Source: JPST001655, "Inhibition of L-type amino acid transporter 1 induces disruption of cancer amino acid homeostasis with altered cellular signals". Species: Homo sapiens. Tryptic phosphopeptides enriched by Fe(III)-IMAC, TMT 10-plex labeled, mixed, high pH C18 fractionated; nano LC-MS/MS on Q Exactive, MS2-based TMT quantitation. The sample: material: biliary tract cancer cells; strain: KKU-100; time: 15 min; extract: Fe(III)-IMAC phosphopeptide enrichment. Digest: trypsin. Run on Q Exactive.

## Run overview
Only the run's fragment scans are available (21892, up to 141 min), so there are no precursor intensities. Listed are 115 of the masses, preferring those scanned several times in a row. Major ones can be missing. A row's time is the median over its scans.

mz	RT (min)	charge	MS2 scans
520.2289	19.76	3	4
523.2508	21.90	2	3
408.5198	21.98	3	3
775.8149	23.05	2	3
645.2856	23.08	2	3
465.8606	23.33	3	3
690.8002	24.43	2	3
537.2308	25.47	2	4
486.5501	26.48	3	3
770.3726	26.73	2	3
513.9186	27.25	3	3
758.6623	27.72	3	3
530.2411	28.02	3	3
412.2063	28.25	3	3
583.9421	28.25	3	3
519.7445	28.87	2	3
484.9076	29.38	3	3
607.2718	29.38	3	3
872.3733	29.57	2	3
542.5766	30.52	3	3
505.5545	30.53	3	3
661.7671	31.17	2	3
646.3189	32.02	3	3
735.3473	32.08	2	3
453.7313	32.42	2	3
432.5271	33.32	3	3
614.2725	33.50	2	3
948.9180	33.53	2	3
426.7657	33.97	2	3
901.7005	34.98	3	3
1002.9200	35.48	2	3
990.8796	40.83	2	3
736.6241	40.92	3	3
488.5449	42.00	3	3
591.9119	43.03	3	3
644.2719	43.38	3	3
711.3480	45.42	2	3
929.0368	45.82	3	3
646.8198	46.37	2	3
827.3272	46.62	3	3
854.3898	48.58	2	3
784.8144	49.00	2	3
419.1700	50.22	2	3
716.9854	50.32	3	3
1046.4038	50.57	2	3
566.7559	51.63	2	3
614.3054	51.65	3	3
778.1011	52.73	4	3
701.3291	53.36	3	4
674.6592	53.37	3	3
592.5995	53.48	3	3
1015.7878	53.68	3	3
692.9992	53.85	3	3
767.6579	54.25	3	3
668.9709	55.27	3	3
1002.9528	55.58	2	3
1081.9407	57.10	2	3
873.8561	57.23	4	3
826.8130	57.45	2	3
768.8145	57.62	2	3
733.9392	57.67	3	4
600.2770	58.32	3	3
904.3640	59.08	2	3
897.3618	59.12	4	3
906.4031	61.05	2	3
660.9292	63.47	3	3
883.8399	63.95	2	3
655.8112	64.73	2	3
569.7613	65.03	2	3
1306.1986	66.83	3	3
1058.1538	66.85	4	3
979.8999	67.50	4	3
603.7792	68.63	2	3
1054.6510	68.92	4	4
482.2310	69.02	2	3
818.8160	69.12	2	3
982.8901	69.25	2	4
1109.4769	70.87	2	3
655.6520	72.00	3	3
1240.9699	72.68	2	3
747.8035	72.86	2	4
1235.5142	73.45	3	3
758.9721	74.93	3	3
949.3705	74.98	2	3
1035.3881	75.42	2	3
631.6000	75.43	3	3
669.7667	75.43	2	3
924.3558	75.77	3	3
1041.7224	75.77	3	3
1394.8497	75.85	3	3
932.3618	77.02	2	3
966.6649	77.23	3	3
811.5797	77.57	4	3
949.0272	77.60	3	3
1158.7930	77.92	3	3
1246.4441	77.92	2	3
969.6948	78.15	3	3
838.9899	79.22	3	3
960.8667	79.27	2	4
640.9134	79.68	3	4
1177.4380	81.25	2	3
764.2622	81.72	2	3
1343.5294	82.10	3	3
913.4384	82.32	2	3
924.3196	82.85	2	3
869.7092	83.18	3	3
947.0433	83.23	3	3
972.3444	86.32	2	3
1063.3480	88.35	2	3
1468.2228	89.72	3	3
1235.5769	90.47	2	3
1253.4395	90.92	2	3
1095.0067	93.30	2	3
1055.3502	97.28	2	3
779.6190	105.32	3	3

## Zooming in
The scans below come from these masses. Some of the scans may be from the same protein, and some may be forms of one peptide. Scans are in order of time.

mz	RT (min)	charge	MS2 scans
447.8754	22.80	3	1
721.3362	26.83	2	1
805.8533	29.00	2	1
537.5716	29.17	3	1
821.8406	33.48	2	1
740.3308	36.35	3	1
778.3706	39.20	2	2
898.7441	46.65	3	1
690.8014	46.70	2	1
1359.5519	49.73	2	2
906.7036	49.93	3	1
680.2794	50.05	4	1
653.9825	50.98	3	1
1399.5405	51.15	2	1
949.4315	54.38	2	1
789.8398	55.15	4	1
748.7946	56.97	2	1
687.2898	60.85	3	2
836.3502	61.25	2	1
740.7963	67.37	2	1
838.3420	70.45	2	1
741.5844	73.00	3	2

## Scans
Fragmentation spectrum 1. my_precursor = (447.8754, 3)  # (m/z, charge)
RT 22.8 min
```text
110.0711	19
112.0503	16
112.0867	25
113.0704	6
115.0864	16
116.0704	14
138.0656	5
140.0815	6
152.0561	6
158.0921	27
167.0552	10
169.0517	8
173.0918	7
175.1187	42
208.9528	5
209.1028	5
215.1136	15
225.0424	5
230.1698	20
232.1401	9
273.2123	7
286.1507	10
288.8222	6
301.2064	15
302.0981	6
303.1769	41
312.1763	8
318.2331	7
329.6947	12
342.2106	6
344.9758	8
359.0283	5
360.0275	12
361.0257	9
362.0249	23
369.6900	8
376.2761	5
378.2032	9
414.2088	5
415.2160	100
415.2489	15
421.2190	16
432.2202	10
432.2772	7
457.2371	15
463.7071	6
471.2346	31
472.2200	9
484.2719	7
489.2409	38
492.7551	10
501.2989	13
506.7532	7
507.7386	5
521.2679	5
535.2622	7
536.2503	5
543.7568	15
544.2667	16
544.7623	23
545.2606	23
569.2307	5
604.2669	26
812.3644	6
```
Candidate: (+229.16)-ANS(+79.97)RDGEAGR, probability 99%
Peak assignments:
parent-H3PO4+++	415.2160
y1	175.1187
y3	303.1769
y5	489.2409
y5-H2O	471.2346
y1-NH3	158.0921
y6	604.2669
imm. R-NH3	112.0867
tag ion	230.1698
y2-NH3	215.1136
b2	415.2489
b1	301.2064
y4	432.2202
y3-NH3	286.1507
b5-H3PO4++	378.2032
y2	232.1401
b9-H3PO4++	535.2622
b8-H3PO4++	506.7532
a1	273.2123
b3-H3PO4	484.2719
internal DGE	302.0981
y4-H2O	414.2088

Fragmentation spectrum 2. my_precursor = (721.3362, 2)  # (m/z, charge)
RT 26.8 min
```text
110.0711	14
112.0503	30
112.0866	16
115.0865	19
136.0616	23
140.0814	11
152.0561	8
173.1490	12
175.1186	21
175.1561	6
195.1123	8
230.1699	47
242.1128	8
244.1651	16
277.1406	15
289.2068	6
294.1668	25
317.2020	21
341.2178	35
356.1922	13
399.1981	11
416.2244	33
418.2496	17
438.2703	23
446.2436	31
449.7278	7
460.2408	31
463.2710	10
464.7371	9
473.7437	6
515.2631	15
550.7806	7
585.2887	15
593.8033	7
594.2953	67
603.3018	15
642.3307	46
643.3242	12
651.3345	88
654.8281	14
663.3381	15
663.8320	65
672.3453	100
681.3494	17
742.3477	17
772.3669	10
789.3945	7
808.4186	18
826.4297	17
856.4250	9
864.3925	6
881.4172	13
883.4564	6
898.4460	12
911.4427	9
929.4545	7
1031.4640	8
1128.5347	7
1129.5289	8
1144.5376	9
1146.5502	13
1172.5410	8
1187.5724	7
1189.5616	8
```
Candidate: (+229.16)-SES(+79.97)QERPGSR, probability 80% / (+229.16)-SESQERPGS(+79.97)R, probability 15%
The site of the modification is ambiguous.
Peak assignments, assuming the first:
parent-H3PO4++	672.3453
tag ion	230.1699
y4	416.2244
b2	446.2436
b1	317.2020
y1	175.1186
a2	418.2496
imm. R-NH3	112.0866
b3-H3PO4	515.2631
b9-H3PO4++	585.2887
y8-H3PO4	898.4460
b4-H3PO4	643.3242
y4-NH3	399.1981
b5-H3PO4	772.3669
b6-H3PO4++	464.7371
internal PGS	242.1128
y8-H3PO4++	449.7278
a1	289.2068

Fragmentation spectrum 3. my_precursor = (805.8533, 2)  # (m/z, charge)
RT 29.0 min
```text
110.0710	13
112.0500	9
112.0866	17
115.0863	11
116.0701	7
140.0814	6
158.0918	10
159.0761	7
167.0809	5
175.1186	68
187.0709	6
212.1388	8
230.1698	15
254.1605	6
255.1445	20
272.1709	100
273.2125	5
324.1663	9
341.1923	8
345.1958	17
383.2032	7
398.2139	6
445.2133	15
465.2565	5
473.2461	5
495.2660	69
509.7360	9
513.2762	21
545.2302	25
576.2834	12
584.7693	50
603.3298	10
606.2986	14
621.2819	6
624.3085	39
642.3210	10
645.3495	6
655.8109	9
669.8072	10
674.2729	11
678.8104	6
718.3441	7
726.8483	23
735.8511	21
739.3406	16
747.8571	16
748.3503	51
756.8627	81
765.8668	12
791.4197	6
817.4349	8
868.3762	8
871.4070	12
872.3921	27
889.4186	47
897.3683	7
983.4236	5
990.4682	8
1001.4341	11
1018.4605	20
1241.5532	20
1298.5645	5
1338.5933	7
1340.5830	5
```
Candidate: (+229.16)-DSGREDEPGS(+79.97)PR, probability 99%
Peak assignments:
y2	272.1709
parent-H3PO4++	756.8627
y5-H3PO4	495.2660
y1	175.1186
y11-H3PO4++	584.7693
b6	889.4186
y6-H3PO4	624.3085
b6-NH3	872.3921
b10-H3PO4	1241.5532
y2-NH3	255.1445
b7	1018.4605
imm. R-NH3	112.0866
b1	345.1958
y7-H3PO4	739.3406
tag ion	230.1698
b6++	445.2133
b6-H2O	871.4070
b7-NH3	1001.4341
b11-H3PO4++	669.8072
y1-NH3	158.0918
b7++	509.7360
y3-H3PO4	341.1923
a7	990.4682
y8-H3PO4	868.3762
b10-H3PO4++	621.2819
y2-H2O	254.1605
y4-H3PO4	398.2139
b4	645.3495

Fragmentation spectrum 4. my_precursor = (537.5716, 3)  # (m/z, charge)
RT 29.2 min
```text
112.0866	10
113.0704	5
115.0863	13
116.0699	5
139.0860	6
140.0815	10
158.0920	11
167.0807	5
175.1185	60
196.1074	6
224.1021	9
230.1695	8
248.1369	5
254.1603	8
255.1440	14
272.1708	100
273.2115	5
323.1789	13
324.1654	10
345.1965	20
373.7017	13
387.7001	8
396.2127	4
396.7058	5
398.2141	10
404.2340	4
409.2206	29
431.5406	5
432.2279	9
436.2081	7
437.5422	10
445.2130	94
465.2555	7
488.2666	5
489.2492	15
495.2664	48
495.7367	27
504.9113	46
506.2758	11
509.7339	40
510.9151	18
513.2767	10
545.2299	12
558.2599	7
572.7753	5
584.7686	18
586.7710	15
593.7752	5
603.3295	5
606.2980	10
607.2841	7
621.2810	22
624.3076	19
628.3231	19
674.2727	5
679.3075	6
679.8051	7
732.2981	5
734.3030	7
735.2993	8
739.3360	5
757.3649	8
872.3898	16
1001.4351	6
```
Same neutral mass as scan 3, at another charge and at about the same time. Recurring here: scan 3's b1, b6++, b7++, y1 and y2.
Candidate: (+229.16)-DSGREDEPGS(+79.97)PR, probability 99%
Peak assignments:
y2	272.1708
b6++	445.2130
y1	175.1185
y5-H3PO4	495.2664
parent-H3PO4+++	504.9113
b7++	509.7339
b10-H3PO4++	621.2810
b1	345.1965
b4-NH3	628.3231
y6-H3PO4	624.3076
y11-H3PO4++	584.7686
b6-NH3	872.3898
b3	489.2492
b9++	586.7710
y2-NH3	255.1440
b4++	323.1789
y1-NH3	158.0920
imm. R-NH3	112.0866
y4-H3PO4	398.2141
b2	432.2279
b5-NH3	757.3649
tag ion	230.1695
b5++	387.7001
y2-H2O	254.1603
b8++	558.2599
b6-H2O++	436.2081
b7-NH3	1001.4351
y5-H3PO4++	248.1369
y7-H3PO4	739.3360
a2	404.2340

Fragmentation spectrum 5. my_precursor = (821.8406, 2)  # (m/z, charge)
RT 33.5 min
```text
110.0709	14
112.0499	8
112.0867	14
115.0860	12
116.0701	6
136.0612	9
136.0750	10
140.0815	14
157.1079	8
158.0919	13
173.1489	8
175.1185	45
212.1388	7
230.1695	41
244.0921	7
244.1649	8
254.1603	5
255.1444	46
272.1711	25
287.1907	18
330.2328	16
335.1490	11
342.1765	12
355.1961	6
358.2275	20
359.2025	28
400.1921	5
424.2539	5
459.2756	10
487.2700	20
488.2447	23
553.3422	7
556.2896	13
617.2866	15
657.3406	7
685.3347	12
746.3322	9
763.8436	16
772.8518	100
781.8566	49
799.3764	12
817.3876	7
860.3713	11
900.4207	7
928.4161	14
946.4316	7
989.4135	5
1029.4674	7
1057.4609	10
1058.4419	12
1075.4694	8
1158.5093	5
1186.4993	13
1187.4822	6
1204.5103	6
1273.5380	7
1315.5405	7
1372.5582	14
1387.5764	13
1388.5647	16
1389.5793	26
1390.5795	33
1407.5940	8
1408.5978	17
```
Candidate: (+229.16)-GAES(+79.97)ENEEESPR, probability 99%
Peak assignments:
parent-H3PO4++	772.8518
y2-NH3	255.1444
y1	175.1185
tag ion	230.1695
y3	359.2025
y2	272.1711
y4	488.2447
b3	487.2700
b2	358.2275
b1	287.1907
a2	330.2328
y5	617.2866
b7-H3PO4	928.4161
imm. R-NH3	112.0867
b4-H3PO4	556.2896
y1-NH3	158.0919
b9-H3PO4	1186.4993
b6-H3PO4	799.3764
b5-H3PO4	685.3347
y3-NH3	342.1765
y9-H3PO4	1058.4419
y7	860.3713
b8-H3PO4	1057.4609
a3	459.2756
y6	746.3322
y1-H2O	157.1079
internal EN	244.0921
b10-H3PO4	1273.5380
y10-H3PO4	1187.4822
y8	989.4135
y2-H2O	254.1603

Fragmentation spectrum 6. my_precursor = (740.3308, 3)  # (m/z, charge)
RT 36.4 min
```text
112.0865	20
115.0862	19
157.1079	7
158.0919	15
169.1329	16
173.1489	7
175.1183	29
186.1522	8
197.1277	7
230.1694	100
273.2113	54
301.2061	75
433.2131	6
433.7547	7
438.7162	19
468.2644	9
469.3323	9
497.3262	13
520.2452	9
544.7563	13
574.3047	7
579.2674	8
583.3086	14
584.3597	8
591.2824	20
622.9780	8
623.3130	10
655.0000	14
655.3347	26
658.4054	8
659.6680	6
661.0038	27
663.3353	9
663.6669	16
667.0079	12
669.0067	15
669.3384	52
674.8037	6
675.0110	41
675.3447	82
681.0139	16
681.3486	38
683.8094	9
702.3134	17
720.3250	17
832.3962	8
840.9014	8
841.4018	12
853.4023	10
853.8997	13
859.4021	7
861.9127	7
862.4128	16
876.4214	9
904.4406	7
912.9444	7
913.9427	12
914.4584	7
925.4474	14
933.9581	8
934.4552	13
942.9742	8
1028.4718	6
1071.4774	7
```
Candidate: (+229.16)-APVSGS(+79.97)RS(+79.97)PDREASGSGGR, probability 90% / (+229.16)-APVS(+79.97)GSRS(+79.97)PDREASGSGGR, probability 5%
The site of the modification is ambiguous.
Peak assignments, assuming the first:
tag ion	230.1694
b1	301.2061
a1	273.2113
y1	175.1183
imm. R-NH3	112.0865
y7	591.2824
y9++	438.7162
y8	720.3250
y8-H2O	702.3134
y1-NH3	158.0919
y11++	544.7563
b3	497.3262
y6	520.2452
y9	876.4214
a3	469.3323
b4	584.3597
y12-H3PO4++	579.2674
y9-NH3	859.4021
b7-H3PO4++	433.7547
y1-H2O	157.1079
y11-NH3	1071.4774
y5	433.2131

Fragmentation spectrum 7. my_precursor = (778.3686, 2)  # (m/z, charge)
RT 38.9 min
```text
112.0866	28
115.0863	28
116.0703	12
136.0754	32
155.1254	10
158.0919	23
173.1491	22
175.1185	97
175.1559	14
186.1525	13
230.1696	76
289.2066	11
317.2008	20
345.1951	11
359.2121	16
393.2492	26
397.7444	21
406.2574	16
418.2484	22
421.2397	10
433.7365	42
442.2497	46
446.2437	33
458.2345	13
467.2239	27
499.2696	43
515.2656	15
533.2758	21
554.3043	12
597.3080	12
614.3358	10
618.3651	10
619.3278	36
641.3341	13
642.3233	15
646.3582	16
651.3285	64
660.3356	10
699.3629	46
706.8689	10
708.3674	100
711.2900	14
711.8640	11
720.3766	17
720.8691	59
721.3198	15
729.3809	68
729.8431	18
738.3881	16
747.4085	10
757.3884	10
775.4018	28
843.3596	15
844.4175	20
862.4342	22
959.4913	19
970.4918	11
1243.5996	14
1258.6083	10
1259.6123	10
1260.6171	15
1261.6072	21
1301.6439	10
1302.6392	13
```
Candidate: (+229.16)-SESLES(+79.97)PRGER, probability 99%
Peak assignments:
y1	175.1185
tag ion	230.1696
parent-H3PO4++	729.3809
y4-H2O	499.2696
b2	446.2437
imm. R-NH3	112.0866
b5	775.4018
y1-NH3	158.0919
a2	418.2484
b3	533.2758
b6-H3PO4	844.4175
b1	317.2008
b4	646.3582
b10-H3PO4++	642.3233
b3-H2O	515.2656
y5-NH3	597.3080
a1	289.2066
b5-H2O	757.3884
y5	614.3358
a4	618.3651
a5	747.4085

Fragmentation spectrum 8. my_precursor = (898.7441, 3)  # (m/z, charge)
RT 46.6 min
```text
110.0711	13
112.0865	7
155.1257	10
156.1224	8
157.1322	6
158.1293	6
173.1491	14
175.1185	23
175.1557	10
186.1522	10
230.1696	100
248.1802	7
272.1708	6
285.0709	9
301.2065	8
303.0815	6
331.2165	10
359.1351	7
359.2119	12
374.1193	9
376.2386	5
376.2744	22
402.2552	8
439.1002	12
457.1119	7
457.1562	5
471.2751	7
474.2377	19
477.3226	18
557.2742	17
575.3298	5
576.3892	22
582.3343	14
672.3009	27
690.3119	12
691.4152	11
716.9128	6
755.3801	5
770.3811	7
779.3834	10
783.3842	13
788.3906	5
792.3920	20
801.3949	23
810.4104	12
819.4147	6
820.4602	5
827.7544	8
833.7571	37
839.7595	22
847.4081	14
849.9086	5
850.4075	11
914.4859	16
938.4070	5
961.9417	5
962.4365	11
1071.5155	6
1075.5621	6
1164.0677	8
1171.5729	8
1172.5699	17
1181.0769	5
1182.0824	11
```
Candidate: (+229.16)-EDT(+79.97)DHEEK(+229.16)AS(+79.97)NEDVTK(+229.16), probability 99%
Peak assignments:
tag ion	230.1696
b4-H3PO4	672.3009
y3	576.3892
y1	376.2744
b2	474.2377
y2	477.3226
b3-H3PO4	557.2742
imm. H	110.0711
b1	359.2119
y4	691.4152
a1	331.2165
b6-H3PO4	938.4070
y5	820.4602

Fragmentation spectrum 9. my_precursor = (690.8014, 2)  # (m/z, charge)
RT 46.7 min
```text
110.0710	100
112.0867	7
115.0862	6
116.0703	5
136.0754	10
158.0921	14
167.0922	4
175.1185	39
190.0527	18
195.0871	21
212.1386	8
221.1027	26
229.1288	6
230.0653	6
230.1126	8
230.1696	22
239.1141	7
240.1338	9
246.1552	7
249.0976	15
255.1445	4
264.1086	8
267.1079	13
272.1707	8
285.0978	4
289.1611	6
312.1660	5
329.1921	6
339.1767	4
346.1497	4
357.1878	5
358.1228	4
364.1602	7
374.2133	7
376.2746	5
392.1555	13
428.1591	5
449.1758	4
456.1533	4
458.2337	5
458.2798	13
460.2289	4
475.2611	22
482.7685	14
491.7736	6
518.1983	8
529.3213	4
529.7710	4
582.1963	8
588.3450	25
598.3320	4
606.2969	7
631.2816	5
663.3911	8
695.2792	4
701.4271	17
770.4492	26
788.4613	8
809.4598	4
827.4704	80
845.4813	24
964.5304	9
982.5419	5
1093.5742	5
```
Candidate: (+42.01)-M(+15.99)EHGS(+79.97)IITQAR, probability 99%
Peak assignments:
imm. H	110.0710
y8-H3PO4	827.4704
y1	175.1185
y7-H3PO4	770.4492
y5	588.3450
y4	475.2611
internal HG	195.0871
b1	190.0527
y6	701.4271
internal EH-H2O	249.0976
y9-H3PO4++	482.7685
y1-NH3	158.0921
b3-CH4SO	392.1555
internal EH	267.1079
y9-H3PO4	964.5304
b5-H3PO4	582.1963
internal TQ	230.1126
imm. R-NH3	112.0867
internal EH-CO	239.1141
y2	246.1552
y3	374.2133
y2-NH3	229.1288
y10-H3PO4	1093.5742
a3	428.1591
y4-NH3	458.2337
y3-NH3	357.1878
b4-CH4SO	449.1758
b6-H3PO4	695.2792
internal HG-CO	167.0922
b3	456.1533

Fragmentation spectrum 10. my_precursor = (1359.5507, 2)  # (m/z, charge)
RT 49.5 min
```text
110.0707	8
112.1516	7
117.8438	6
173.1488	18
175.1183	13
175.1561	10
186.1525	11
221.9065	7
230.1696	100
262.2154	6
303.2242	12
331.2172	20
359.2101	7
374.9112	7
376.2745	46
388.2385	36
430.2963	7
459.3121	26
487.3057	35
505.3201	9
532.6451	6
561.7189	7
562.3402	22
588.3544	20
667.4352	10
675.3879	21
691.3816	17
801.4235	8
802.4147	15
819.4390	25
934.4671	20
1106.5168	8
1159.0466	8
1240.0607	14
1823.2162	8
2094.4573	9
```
Candidate: (+229.16)-TGVTST(+79.97)S(+79.97)DSEEEGDDQEGEK(+229.16), probability 35% / (+229.16)-TGVTSTS(+79.97)DS(+79.97)EEEGDDQEGEK(+229.16), probability 30% / (+229.16)-TGVTST(+79.97)SDS(+79.97)EEEGDDQEGEK(+229.16), probability 30%
The site of the modification is ambiguous.
Peak assignments, assuming the first:
tag ion	230.1696
y1	376.2745
b2	388.2385
b3	487.3057
a3	459.3121
y5	819.4390
y3	562.3402
b5	675.3879
b1	331.2172
b4	588.3544
y6	934.4671
y4	691.3816
y5-NH3	802.4147
a1	303.2242
y2	505.3201
y8	1106.5168
y5-H2O	801.4235

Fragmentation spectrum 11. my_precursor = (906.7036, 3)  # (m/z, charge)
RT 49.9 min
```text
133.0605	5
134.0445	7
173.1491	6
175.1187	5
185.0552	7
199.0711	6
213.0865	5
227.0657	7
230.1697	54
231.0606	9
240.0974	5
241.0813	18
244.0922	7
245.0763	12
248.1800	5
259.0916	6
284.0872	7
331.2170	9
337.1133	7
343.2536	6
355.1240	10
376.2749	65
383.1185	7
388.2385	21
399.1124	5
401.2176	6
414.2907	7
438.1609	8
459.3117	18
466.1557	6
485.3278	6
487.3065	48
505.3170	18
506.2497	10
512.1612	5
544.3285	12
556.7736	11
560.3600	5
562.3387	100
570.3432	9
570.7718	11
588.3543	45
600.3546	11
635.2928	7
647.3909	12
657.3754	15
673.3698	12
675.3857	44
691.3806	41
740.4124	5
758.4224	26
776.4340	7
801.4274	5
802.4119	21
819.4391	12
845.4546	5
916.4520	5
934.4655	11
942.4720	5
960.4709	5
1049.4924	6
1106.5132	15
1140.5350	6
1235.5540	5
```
Candidate: (+229.16)-TGVTSTS(+79.97)DS(+79.97)EEEGDDQEGEK(+229.16), probability 95%
Peak assignments:
y3	562.3387
y1	376.2749
tag ion	230.1697
b3	487.3065
b4	588.3543
b5	675.3857
y4	691.3806
b6-H2O	758.4224
y5-NH3	802.4119
b2	388.2385
a3	459.3117
y2	505.3170
internal EE-H2O	241.0813
b5-H2O	657.3754
y8	1106.5132
y4-H2O	673.3698
y5	819.4391
a5	647.3909
y3-H2O	544.3285
y6	934.4655
internal DD	231.0606
b1	331.2170
b4-H2O	570.3432
b6	776.4340
internal DQ	244.0922
y5-H2O++	401.2176
y7	1049.4924
internal EE	259.0916
a4	560.3600
b7-H3PO4	845.4546
y9	1235.5540
y6-H2O	916.4520
y5-H2O	801.4274

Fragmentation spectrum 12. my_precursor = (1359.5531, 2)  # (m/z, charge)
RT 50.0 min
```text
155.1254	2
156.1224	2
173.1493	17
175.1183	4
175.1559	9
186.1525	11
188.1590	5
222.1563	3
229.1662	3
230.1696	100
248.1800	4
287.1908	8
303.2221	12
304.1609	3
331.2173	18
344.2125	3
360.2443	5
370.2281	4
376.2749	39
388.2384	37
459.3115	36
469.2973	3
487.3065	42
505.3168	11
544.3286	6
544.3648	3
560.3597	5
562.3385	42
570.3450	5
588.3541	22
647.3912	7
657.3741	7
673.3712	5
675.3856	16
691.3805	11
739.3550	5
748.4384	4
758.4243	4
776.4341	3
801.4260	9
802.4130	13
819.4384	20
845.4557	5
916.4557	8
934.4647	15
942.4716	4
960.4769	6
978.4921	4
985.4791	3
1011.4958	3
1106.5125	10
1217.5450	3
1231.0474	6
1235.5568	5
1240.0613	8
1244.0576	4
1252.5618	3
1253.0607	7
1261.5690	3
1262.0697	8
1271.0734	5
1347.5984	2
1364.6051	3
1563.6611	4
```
Same neutral mass as scan 11, at another charge and at about the same time. Recurring here: scan 11's y1, y2, y3, y4, y5, y6, y8 and y9.
Candidate: (+229.16)-TGVTSTS(+79.97)DS(+79.97)EEEGDDQEGEK(+229.16), probability 95% / (+229.16)-TGVTST(+79.97)SDS(+79.97)EEEGDDQEGEK(+229.16), probability 5%
The site of the modification is ambiguous.
Peak assignments, assuming the first:
tag ion	230.1696
y3	562.3385
b3	487.3065
y1	376.2749
b2	388.2384
a3	459.3115
b4	588.3541
y5	819.4384
b1	331.2173
b5	675.3856
y6	934.4647
y5-NH3	802.4130
a1	303.2221
y2	505.3168
y4	691.3805
y8	1106.5125
y5-H2O	801.4260
y6-H2O	916.4557
b5-H2O	657.3741
a5	647.3912
y3-H2O	544.3286
b8-H3PO4	960.4769
a4	560.3597
y4-H2O	673.3712
a2	360.2443
y9	1235.5568
b4-H2O	570.3450
b7-H3PO4	845.4557
b6-H2O	758.4243
b2-H2O	370.2281
a6	748.4384
b6	776.4341
b3-H2O	469.2973
y10	1364.6051
y9-H2O	1217.5450

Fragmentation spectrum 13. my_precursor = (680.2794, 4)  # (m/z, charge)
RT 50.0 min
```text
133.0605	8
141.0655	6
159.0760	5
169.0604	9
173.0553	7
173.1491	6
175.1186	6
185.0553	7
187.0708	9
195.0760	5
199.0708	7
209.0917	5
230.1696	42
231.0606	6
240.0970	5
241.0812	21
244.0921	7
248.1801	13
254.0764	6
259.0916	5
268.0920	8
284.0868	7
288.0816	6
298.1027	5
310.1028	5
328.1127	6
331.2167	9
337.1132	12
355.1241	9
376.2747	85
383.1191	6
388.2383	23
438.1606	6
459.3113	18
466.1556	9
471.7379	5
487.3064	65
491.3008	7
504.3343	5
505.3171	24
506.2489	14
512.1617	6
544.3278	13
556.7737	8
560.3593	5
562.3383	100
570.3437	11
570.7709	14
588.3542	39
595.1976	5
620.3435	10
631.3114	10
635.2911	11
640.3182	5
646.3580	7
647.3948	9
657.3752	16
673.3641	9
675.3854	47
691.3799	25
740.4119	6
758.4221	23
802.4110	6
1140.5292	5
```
The same neutral mass as scan 11, at another charge and at about the same time. Shared peaks include scan 11's b2, b3, b4, b5, y1, y2, y3 and y4.
Candidate: (+229.16)-TGVTSTS(+79.97)DS(+79.97)EEEGDDQEGEK(+229.16), probability 50% / (+229.16)-TGVTST(+79.97)SDS(+79.97)EEEGDDQEGEK(+229.16), probability 15% / (+229.16)-TGVTST(+79.97)S(+79.97)DSEEEGDDQEGEK(+229.16), probability 15%
The site of the modification is ambiguous.
Peak assignments, assuming the first:
y3	562.3383
y1	376.2747
b3	487.3064
b5	675.3854
tag ion	230.1696
b4	588.3542
y4	691.3799
y2	505.3171
b2	388.2383
b6-H2O	758.4221
internal EE-H2O	241.0812
a3	459.3113
b5-H2O	657.3752
y3-H2O	544.3278
b4-H2O	570.3437
internal EG-H2O	169.0604
y4-H2O	673.3641
a5	647.3948
b1	331.2167
internal EG	187.0708
internal GD	173.0553
internal DQ	244.0921
internal GDD	288.0816
internal DD	231.0606
y5-NH3	802.4110
internal EG-CO	159.0760
a4	560.3593
internal EE	259.0916

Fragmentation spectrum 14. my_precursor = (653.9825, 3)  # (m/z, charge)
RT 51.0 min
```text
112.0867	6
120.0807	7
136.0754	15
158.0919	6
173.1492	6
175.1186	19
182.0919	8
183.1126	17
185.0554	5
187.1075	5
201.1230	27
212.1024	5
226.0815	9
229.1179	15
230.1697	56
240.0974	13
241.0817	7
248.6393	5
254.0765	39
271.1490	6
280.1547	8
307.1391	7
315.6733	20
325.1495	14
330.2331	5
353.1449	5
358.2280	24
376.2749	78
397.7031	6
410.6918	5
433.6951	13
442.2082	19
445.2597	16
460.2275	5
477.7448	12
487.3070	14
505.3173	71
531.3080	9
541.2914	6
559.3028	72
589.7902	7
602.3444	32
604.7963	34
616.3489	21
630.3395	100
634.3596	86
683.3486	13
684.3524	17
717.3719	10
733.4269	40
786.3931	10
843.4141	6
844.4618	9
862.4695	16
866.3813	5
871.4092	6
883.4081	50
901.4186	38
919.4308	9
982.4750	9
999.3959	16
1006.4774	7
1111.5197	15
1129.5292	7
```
Candidate: (+229.16)-QSNASS(+79.97)DVEVEEK(+229.16), probability 90% / (+229.16)-QSNAS(+79.97)SDVEVEEK(+229.16), probability 10%
The site of the modification is ambiguous.
Peak assignments, assuming the first:
b4	630.3395
y3	634.3596
y1	376.2749
b3	559.3028
y2	505.3173
tag ion	230.1697
y4	733.4269
b7-H3PO4	901.4186
a4	602.3444
internal VE-CO	201.1230
b1	358.2280
y3-H2O	616.3489
b2	445.2597
b7	999.3959
y5	862.4695
internal VE	229.1179
y2-H2O	487.3070
b6-H3PO4	786.3931
b5	717.3719
y5-H2O	844.4618
a3	531.3080
b9-H3PO4	1129.5292
b3-H2O	541.2914
a1	330.2331

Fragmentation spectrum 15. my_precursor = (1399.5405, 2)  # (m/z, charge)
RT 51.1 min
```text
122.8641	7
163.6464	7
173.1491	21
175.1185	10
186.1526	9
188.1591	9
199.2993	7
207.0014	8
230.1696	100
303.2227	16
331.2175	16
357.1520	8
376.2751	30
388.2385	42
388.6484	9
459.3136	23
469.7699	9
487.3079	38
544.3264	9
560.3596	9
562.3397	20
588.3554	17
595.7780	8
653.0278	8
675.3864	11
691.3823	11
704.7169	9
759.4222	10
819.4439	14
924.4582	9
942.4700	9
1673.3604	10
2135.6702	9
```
Compared with scan 12, this peptide measures about 79.97 Da heavier. Shared peaks include scan 12's b2, b3, b4, b5, y1, y3, y4 and y5.
Candidate: (+229.16)-TGVTST(+79.97)S(+79.97)DS(+79.97)EEEGDDQEGEK(+229.16), probability 65% / (+229.16)-TGVTS(+79.97)TS(+79.97)DS(+79.97)EEEGDDQEGEK(+229.16), probability 5%
The site of the modification is ambiguous.
Peak assignments, assuming the first:
tag ion	230.1696
b2	388.2385
b3	487.3079
y1	376.2751
a3	459.3136
y3	562.3397
b4	588.3554
a1	303.2227
b1	331.2175
y5	819.4439
b5	675.3864
y4	691.3823
y3-H2O	544.3264
a4	560.3596

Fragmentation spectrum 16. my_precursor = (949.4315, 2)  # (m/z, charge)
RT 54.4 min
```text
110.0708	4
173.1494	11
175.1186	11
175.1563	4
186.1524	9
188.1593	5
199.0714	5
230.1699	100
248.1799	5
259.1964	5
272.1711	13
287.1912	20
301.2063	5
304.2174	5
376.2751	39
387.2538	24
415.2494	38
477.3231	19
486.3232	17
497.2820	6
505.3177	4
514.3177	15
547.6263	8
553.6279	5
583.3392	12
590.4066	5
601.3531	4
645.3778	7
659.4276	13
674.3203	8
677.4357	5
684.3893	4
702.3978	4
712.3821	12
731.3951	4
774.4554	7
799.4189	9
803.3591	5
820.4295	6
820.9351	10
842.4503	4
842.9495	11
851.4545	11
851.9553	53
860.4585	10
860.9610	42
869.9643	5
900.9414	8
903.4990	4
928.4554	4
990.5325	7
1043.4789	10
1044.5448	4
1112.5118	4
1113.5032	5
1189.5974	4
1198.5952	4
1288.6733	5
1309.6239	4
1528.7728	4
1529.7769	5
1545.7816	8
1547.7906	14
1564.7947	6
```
Candidate: (+229.16)-GQVS(+79.97)ESEDS(+79.97)ITK(+229.16), probability 80% / (+229.16)-GQVSES(+79.97)EDS(+79.97)ITK(+229.16), probability 15%
The site of the modification is ambiguous.
Peak assignments, assuming the first:
tag ion	230.1699
y1	376.2751
b2	415.2494
a2	387.2538
b1	287.1912
y2	477.3231
a3	486.3232
b3	514.3177
y4-H3PO4	659.4276
b4-H3PO4	583.3392
b5-H3PO4	712.3821
b8-H3PO4	1043.4789
b6-H3PO4	799.4189
y7-H3PO4	990.5325
y5-H3PO4	774.4554
a1	259.1964
y3	590.4066
y6-H3PO4	903.4990
b7-H3PO4	928.4554

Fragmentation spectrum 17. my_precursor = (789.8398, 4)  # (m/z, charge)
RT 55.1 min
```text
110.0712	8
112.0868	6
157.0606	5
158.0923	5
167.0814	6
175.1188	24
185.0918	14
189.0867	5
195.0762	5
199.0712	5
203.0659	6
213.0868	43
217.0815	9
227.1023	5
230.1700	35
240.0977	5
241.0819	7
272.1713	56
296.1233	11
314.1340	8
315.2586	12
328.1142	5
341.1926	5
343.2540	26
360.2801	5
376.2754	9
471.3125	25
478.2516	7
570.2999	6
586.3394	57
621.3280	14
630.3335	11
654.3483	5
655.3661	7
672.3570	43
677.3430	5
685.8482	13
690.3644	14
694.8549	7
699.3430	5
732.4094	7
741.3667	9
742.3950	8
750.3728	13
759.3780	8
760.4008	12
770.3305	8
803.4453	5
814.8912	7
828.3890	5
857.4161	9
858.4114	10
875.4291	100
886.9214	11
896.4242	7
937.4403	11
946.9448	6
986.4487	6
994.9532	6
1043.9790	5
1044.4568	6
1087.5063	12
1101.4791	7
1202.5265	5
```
Candidate: (+229.16)-LQDSSDPDTGS(+79.97)EEEGSSRLSPPHS(+79.97)PR, probability 60% / (+229.16)-LQDSSDPDT(+79.97)GSEEEGSSRLSPPHS(+79.97)PR, probability 35%
The site of the modification is ambiguous.
Peak assignments, assuming the first:
b6	875.4291
b3	586.3394
y2	272.1713
y6-H3PO4	672.3570
internal DP	213.0868
tag ion	230.1700
b1	343.2540
b2	471.3125
y1	175.1188
internal SP	185.0918
b5	760.4008
b8	1087.5063
a1	315.2586
y12-H3PO4++	630.3335
internal PDT-H2O	296.1233
internal DT	217.0815
b6-H2O	857.4161
imm. H	110.0712
y6	770.3305
b5-H2O	742.3950
internal PDT	314.1340
a5	732.4094
y4-H3PO4	478.2516
b4-H2O	655.3661
y13-H3PO4++	694.8549
imm. R-NH3	112.0868
internal DS	203.0659
internal SP-H2O	167.0814
y3-H3PO4	341.1926
internal DT-CO	189.0867
internal DT-H2O	199.0712
y1-NH3	158.0923
internal DPD	328.1142

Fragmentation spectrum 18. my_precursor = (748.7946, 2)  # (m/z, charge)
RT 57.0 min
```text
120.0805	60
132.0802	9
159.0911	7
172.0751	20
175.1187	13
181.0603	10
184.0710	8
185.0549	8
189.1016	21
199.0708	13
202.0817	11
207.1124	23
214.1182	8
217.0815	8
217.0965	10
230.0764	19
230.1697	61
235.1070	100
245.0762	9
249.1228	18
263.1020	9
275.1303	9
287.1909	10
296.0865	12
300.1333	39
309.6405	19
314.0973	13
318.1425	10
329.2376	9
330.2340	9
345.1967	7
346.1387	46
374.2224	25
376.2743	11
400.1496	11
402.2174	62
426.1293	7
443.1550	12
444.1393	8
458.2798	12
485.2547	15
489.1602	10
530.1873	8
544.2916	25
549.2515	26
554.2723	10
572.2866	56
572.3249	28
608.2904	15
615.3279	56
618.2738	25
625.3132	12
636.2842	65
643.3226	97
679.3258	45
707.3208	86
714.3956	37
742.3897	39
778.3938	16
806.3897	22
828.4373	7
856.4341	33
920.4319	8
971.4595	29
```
Candidate: (+229.16)-GDM(+15.99)SAVNDES(+79.97)F, probability 99%
Peak assignments:
y2-H3PO4	235.1070
b5-CH4SO	643.3226
b5	707.3208
b4	636.2842
b2	402.2174
tag ion	230.1697
imm. F	120.0805
b4-CH4SO	572.2866
a5	679.3258
b6-CH4SO	742.3897
b7-CH4SO	856.4341
b8-CH4SO	971.4595
b3	549.2515
a2	374.2224
b4-H2O	618.2738
b6	806.3897
a6	778.3938
a4	608.2904
b3-CH4SO	485.2547
b1	287.1909
b7	920.4319

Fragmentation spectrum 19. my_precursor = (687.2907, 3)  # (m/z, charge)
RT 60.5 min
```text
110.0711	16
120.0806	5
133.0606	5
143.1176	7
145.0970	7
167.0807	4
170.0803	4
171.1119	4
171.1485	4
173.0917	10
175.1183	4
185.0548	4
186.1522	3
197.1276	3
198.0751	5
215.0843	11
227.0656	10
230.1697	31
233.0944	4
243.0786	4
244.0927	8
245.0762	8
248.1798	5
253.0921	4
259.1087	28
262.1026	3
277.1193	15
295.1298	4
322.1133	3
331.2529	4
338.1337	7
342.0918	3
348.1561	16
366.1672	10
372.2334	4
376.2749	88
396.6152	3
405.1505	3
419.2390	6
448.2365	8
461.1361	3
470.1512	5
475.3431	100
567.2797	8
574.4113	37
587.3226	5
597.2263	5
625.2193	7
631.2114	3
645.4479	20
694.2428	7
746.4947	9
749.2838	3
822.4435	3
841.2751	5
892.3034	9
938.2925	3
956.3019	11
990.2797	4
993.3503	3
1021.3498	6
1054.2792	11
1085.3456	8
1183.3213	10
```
Candidate: (+42.01)-SDQDHS(+79.97)M(+15.99)DEMTAVVK(+229.16), probability 95%
Peak assignments:
y2	475.3431
y1	376.2749
y3	574.4113
tag ion	230.1697
y4	645.4479
imm. H	110.0711
b8-H3PO4	956.3019
internal MT-H2O	215.0843
b8	1054.2792
b9	1183.3213
b2-H2O	227.0656
internal TA	173.0917
y5	746.4947
b9-H3PO4	1085.3456
b2	245.0762
internal DQ	244.0927
b6-H3PO4	694.2428
b5	625.2193
internal TA-CO	145.0970
internal AV-CO	143.1176
b7-H3PO4	841.2751
a5	597.2263
b4-H2O	470.1512
internal DH	253.0921
internal MT	233.0944
internal AV	171.1119
b8-CH4SO	990.2797
b6++	396.6152

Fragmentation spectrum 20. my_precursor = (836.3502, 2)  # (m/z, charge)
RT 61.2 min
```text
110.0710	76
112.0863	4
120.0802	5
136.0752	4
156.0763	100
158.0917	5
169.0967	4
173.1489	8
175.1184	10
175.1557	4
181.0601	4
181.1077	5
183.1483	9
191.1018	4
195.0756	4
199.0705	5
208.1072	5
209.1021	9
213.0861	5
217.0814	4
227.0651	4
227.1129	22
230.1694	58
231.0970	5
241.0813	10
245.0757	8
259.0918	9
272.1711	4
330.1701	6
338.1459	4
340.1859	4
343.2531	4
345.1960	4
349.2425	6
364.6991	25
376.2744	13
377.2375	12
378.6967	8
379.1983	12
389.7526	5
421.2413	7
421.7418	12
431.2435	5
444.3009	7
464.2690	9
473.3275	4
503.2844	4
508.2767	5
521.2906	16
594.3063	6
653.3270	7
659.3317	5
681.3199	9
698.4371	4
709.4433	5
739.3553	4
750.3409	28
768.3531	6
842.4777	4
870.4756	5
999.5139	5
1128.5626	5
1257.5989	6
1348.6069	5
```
Candidate: (+229.16)-FSGC(+57.02)S(+79.97)PIEEEAH, probability 99%
Peak assignments:
y1	156.0763
imm. H	110.0710
tag ion	230.1694
b5-H3PO4	750.3409
y2	227.1129
b3	521.2906
b1	377.2375
internal EE-H2O	241.0813
y2-H2O	209.1021
b4	681.3199
internal EE	259.0918
b2	464.2690
a4	653.3270
a1	349.2425
internal EE-CO	231.0970
imm. F	120.0802
internal PIE	340.1859
b3-H2O	503.2844
y3-H2O	338.1459

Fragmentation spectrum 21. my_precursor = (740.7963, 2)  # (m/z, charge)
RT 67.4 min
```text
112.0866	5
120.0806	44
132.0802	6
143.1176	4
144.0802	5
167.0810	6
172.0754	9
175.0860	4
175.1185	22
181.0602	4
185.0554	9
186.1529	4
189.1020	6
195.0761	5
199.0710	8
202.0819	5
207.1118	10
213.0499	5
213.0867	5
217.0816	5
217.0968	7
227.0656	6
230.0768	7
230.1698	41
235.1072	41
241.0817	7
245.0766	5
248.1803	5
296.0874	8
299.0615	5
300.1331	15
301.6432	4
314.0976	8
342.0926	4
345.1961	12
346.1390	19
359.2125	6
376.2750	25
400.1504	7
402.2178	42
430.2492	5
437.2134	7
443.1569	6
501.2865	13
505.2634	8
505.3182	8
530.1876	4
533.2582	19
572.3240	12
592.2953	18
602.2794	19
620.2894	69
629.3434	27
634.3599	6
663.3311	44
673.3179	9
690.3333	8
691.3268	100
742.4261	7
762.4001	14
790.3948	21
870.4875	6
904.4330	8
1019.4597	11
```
Relative to scan 18, the neutral mass is about 16.00 Da lighter. Shared peaks include that scan's b2. Moved by the same mass: that scan's b3 to 533.2582, b4 to 620.2894, b5 to 691.3268, b6 to 790.3948, b7 to 904.4330.
Candidate: (+229.16)-GDMSAVNDES(+79.97)F, probability 99%
Peak assignments:
b5	691.3268
b4	620.2894
imm. F	120.0806
a5	663.3311
b2	402.2178
y2-H3PO4	235.1072
tag ion	230.1698
b6	790.3948
b4-H2O	602.2794
b3	533.2582
a4	592.2953
a6	762.4001
b8	1019.4597
b5-H2O	673.3179
a3	505.2634
b7	904.4330
internal ND	230.0768
internal DE-H2O	227.0656
internal DE-CO	217.0816
internal ND-CO	202.0819
internal DE	245.0766

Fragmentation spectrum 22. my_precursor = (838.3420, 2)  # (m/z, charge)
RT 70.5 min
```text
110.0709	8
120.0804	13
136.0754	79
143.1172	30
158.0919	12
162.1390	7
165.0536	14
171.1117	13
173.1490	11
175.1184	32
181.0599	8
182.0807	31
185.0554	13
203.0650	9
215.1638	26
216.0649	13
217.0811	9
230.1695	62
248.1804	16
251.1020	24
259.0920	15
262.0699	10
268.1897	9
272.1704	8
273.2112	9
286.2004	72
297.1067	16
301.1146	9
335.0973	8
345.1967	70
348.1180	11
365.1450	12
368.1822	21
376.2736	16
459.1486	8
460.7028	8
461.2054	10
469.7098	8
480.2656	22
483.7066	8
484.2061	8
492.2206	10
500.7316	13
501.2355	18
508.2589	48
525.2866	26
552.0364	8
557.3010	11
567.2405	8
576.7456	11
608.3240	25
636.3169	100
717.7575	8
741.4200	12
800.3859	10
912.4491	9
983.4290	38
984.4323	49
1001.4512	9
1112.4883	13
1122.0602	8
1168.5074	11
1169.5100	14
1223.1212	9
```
Candidate: unknown

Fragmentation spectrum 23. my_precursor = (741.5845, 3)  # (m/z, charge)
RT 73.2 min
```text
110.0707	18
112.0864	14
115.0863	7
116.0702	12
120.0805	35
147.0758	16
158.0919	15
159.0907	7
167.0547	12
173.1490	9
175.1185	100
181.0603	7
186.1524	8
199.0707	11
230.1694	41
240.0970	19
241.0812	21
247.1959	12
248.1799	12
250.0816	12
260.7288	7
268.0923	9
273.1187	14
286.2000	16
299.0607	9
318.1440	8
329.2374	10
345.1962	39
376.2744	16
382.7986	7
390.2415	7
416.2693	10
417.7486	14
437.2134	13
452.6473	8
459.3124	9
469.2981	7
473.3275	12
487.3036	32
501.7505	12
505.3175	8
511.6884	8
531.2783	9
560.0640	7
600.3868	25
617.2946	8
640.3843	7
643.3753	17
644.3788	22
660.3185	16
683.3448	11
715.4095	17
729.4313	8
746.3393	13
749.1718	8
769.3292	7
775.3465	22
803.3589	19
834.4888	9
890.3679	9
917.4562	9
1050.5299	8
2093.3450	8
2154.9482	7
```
Candidate: no peptide assigned

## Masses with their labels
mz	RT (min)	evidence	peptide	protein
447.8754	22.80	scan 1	(+229.16)-ANS(+79.97)RDGEAGR	ARHGEF2
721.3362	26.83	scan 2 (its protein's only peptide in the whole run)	(+229.16)-SES(+79.97)QERPGSR (site uncertain)	LARP1B (rests on one peptide)
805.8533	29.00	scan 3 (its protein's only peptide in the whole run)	(+229.16)-DSGREDEPGS(+79.97)PR	TUSC1 (rests on one peptide)
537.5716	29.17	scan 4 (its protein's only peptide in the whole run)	(+229.16)-DSGREDEPGS(+79.97)PR	TUSC1 (rests on one peptide)
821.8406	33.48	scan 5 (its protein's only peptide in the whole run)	(+229.16)-GAES(+79.97)ENEEESPR	ZNF629 (rests on one peptide)
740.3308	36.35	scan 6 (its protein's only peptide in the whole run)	(+229.16)-APVSGS(+79.97)RS(+79.97)PDREASGSGGR (site uncertain)	NKAP (rests on one peptide)
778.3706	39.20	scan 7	(+229.16)-SESLES(+79.97)PRGER	ARHGEF2
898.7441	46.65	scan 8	(+229.16)-EDT(+79.97)DHEEK(+229.16)AS(+79.97)NEDVTK(+229.16)	PSIP1
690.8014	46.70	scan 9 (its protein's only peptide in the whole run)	(+42.01)-M(+15.99)EHGS(+79.97)IITQAR	CTDSP2 (rests on one peptide)
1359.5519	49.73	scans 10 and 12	(+229.16)-TGVTSTS(+79.97)DS(+79.97)EEEGDDQEGEK(+229.16) (site uncertain)	PSIP1
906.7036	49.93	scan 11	(+229.16)-TGVTSTS(+79.97)DS(+79.97)EEEGDDQEGEK(+229.16)	PSIP1
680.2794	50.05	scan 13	(+229.16)-TGVTSTS(+79.97)DS(+79.97)EEEGDDQEGEK(+229.16) (site uncertain)	PSIP1
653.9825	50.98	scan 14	(+229.16)-QSNASS(+79.97)DVEVEEK(+229.16) (site uncertain)	PSIP1
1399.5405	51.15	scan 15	(+229.16)-TGVTST(+79.97)S(+79.97)DS(+79.97)EEEGDDQEGEK(+229.16) (uncertain)	PSIP1, if the peptide is right
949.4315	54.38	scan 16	(+229.16)-GQVS(+79.97)ESEDS(+79.97)ITK(+229.16) (site uncertain)	KIF4A
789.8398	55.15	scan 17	(+229.16)-LQDSSDPDTGS(+79.97)EEEGSSRLSPPHS(+79.97)PR (site uncertain)	ARHGEF2
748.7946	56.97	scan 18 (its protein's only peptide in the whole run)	(+229.16)-GDM(+15.99)SAVNDES(+79.97)F	RYBP (rests on one peptide)
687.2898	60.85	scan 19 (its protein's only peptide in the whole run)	(+42.01)-SDQDHS(+79.97)M(+15.99)DEMTAVVK(+229.16)	SP1 (rests on one peptide)
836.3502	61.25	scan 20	(+229.16)-FSGC(+57.02)S(+79.97)PIEEEAH	KIF4A (or a close relative)
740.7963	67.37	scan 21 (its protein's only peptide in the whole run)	(+229.16)-GDMSAVNDES(+79.97)F	RYBP (rests on one peptide)
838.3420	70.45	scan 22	unknown	-
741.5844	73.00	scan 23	unknown	-

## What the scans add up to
- Scans 1, 7 and 17: 3 peptides of Rho guanine nucleotide exchange factor 2 (ARHGEF2, Q92974). These scans cover residues 643-653, 780-789 and 937-962 of its 986 residues.
- Scans 8, 10, 11, 12, 13 and 14: 3 peptides of PC4 and SFRS1-interacting protein (PSIP1, O75475). These scans cover residues 101-113, 120-135 and 267-286 of its 530 residues. Scan 15 may belong here too.
- Scans 16 and 20: 2 peptides of Chromosome-associated kinesin KIF4A (KIF4A, O95239). These scans cover residues 807-818 and 1221-1232 of its 1232 residues. 1 of the peptides could also come from a close relative.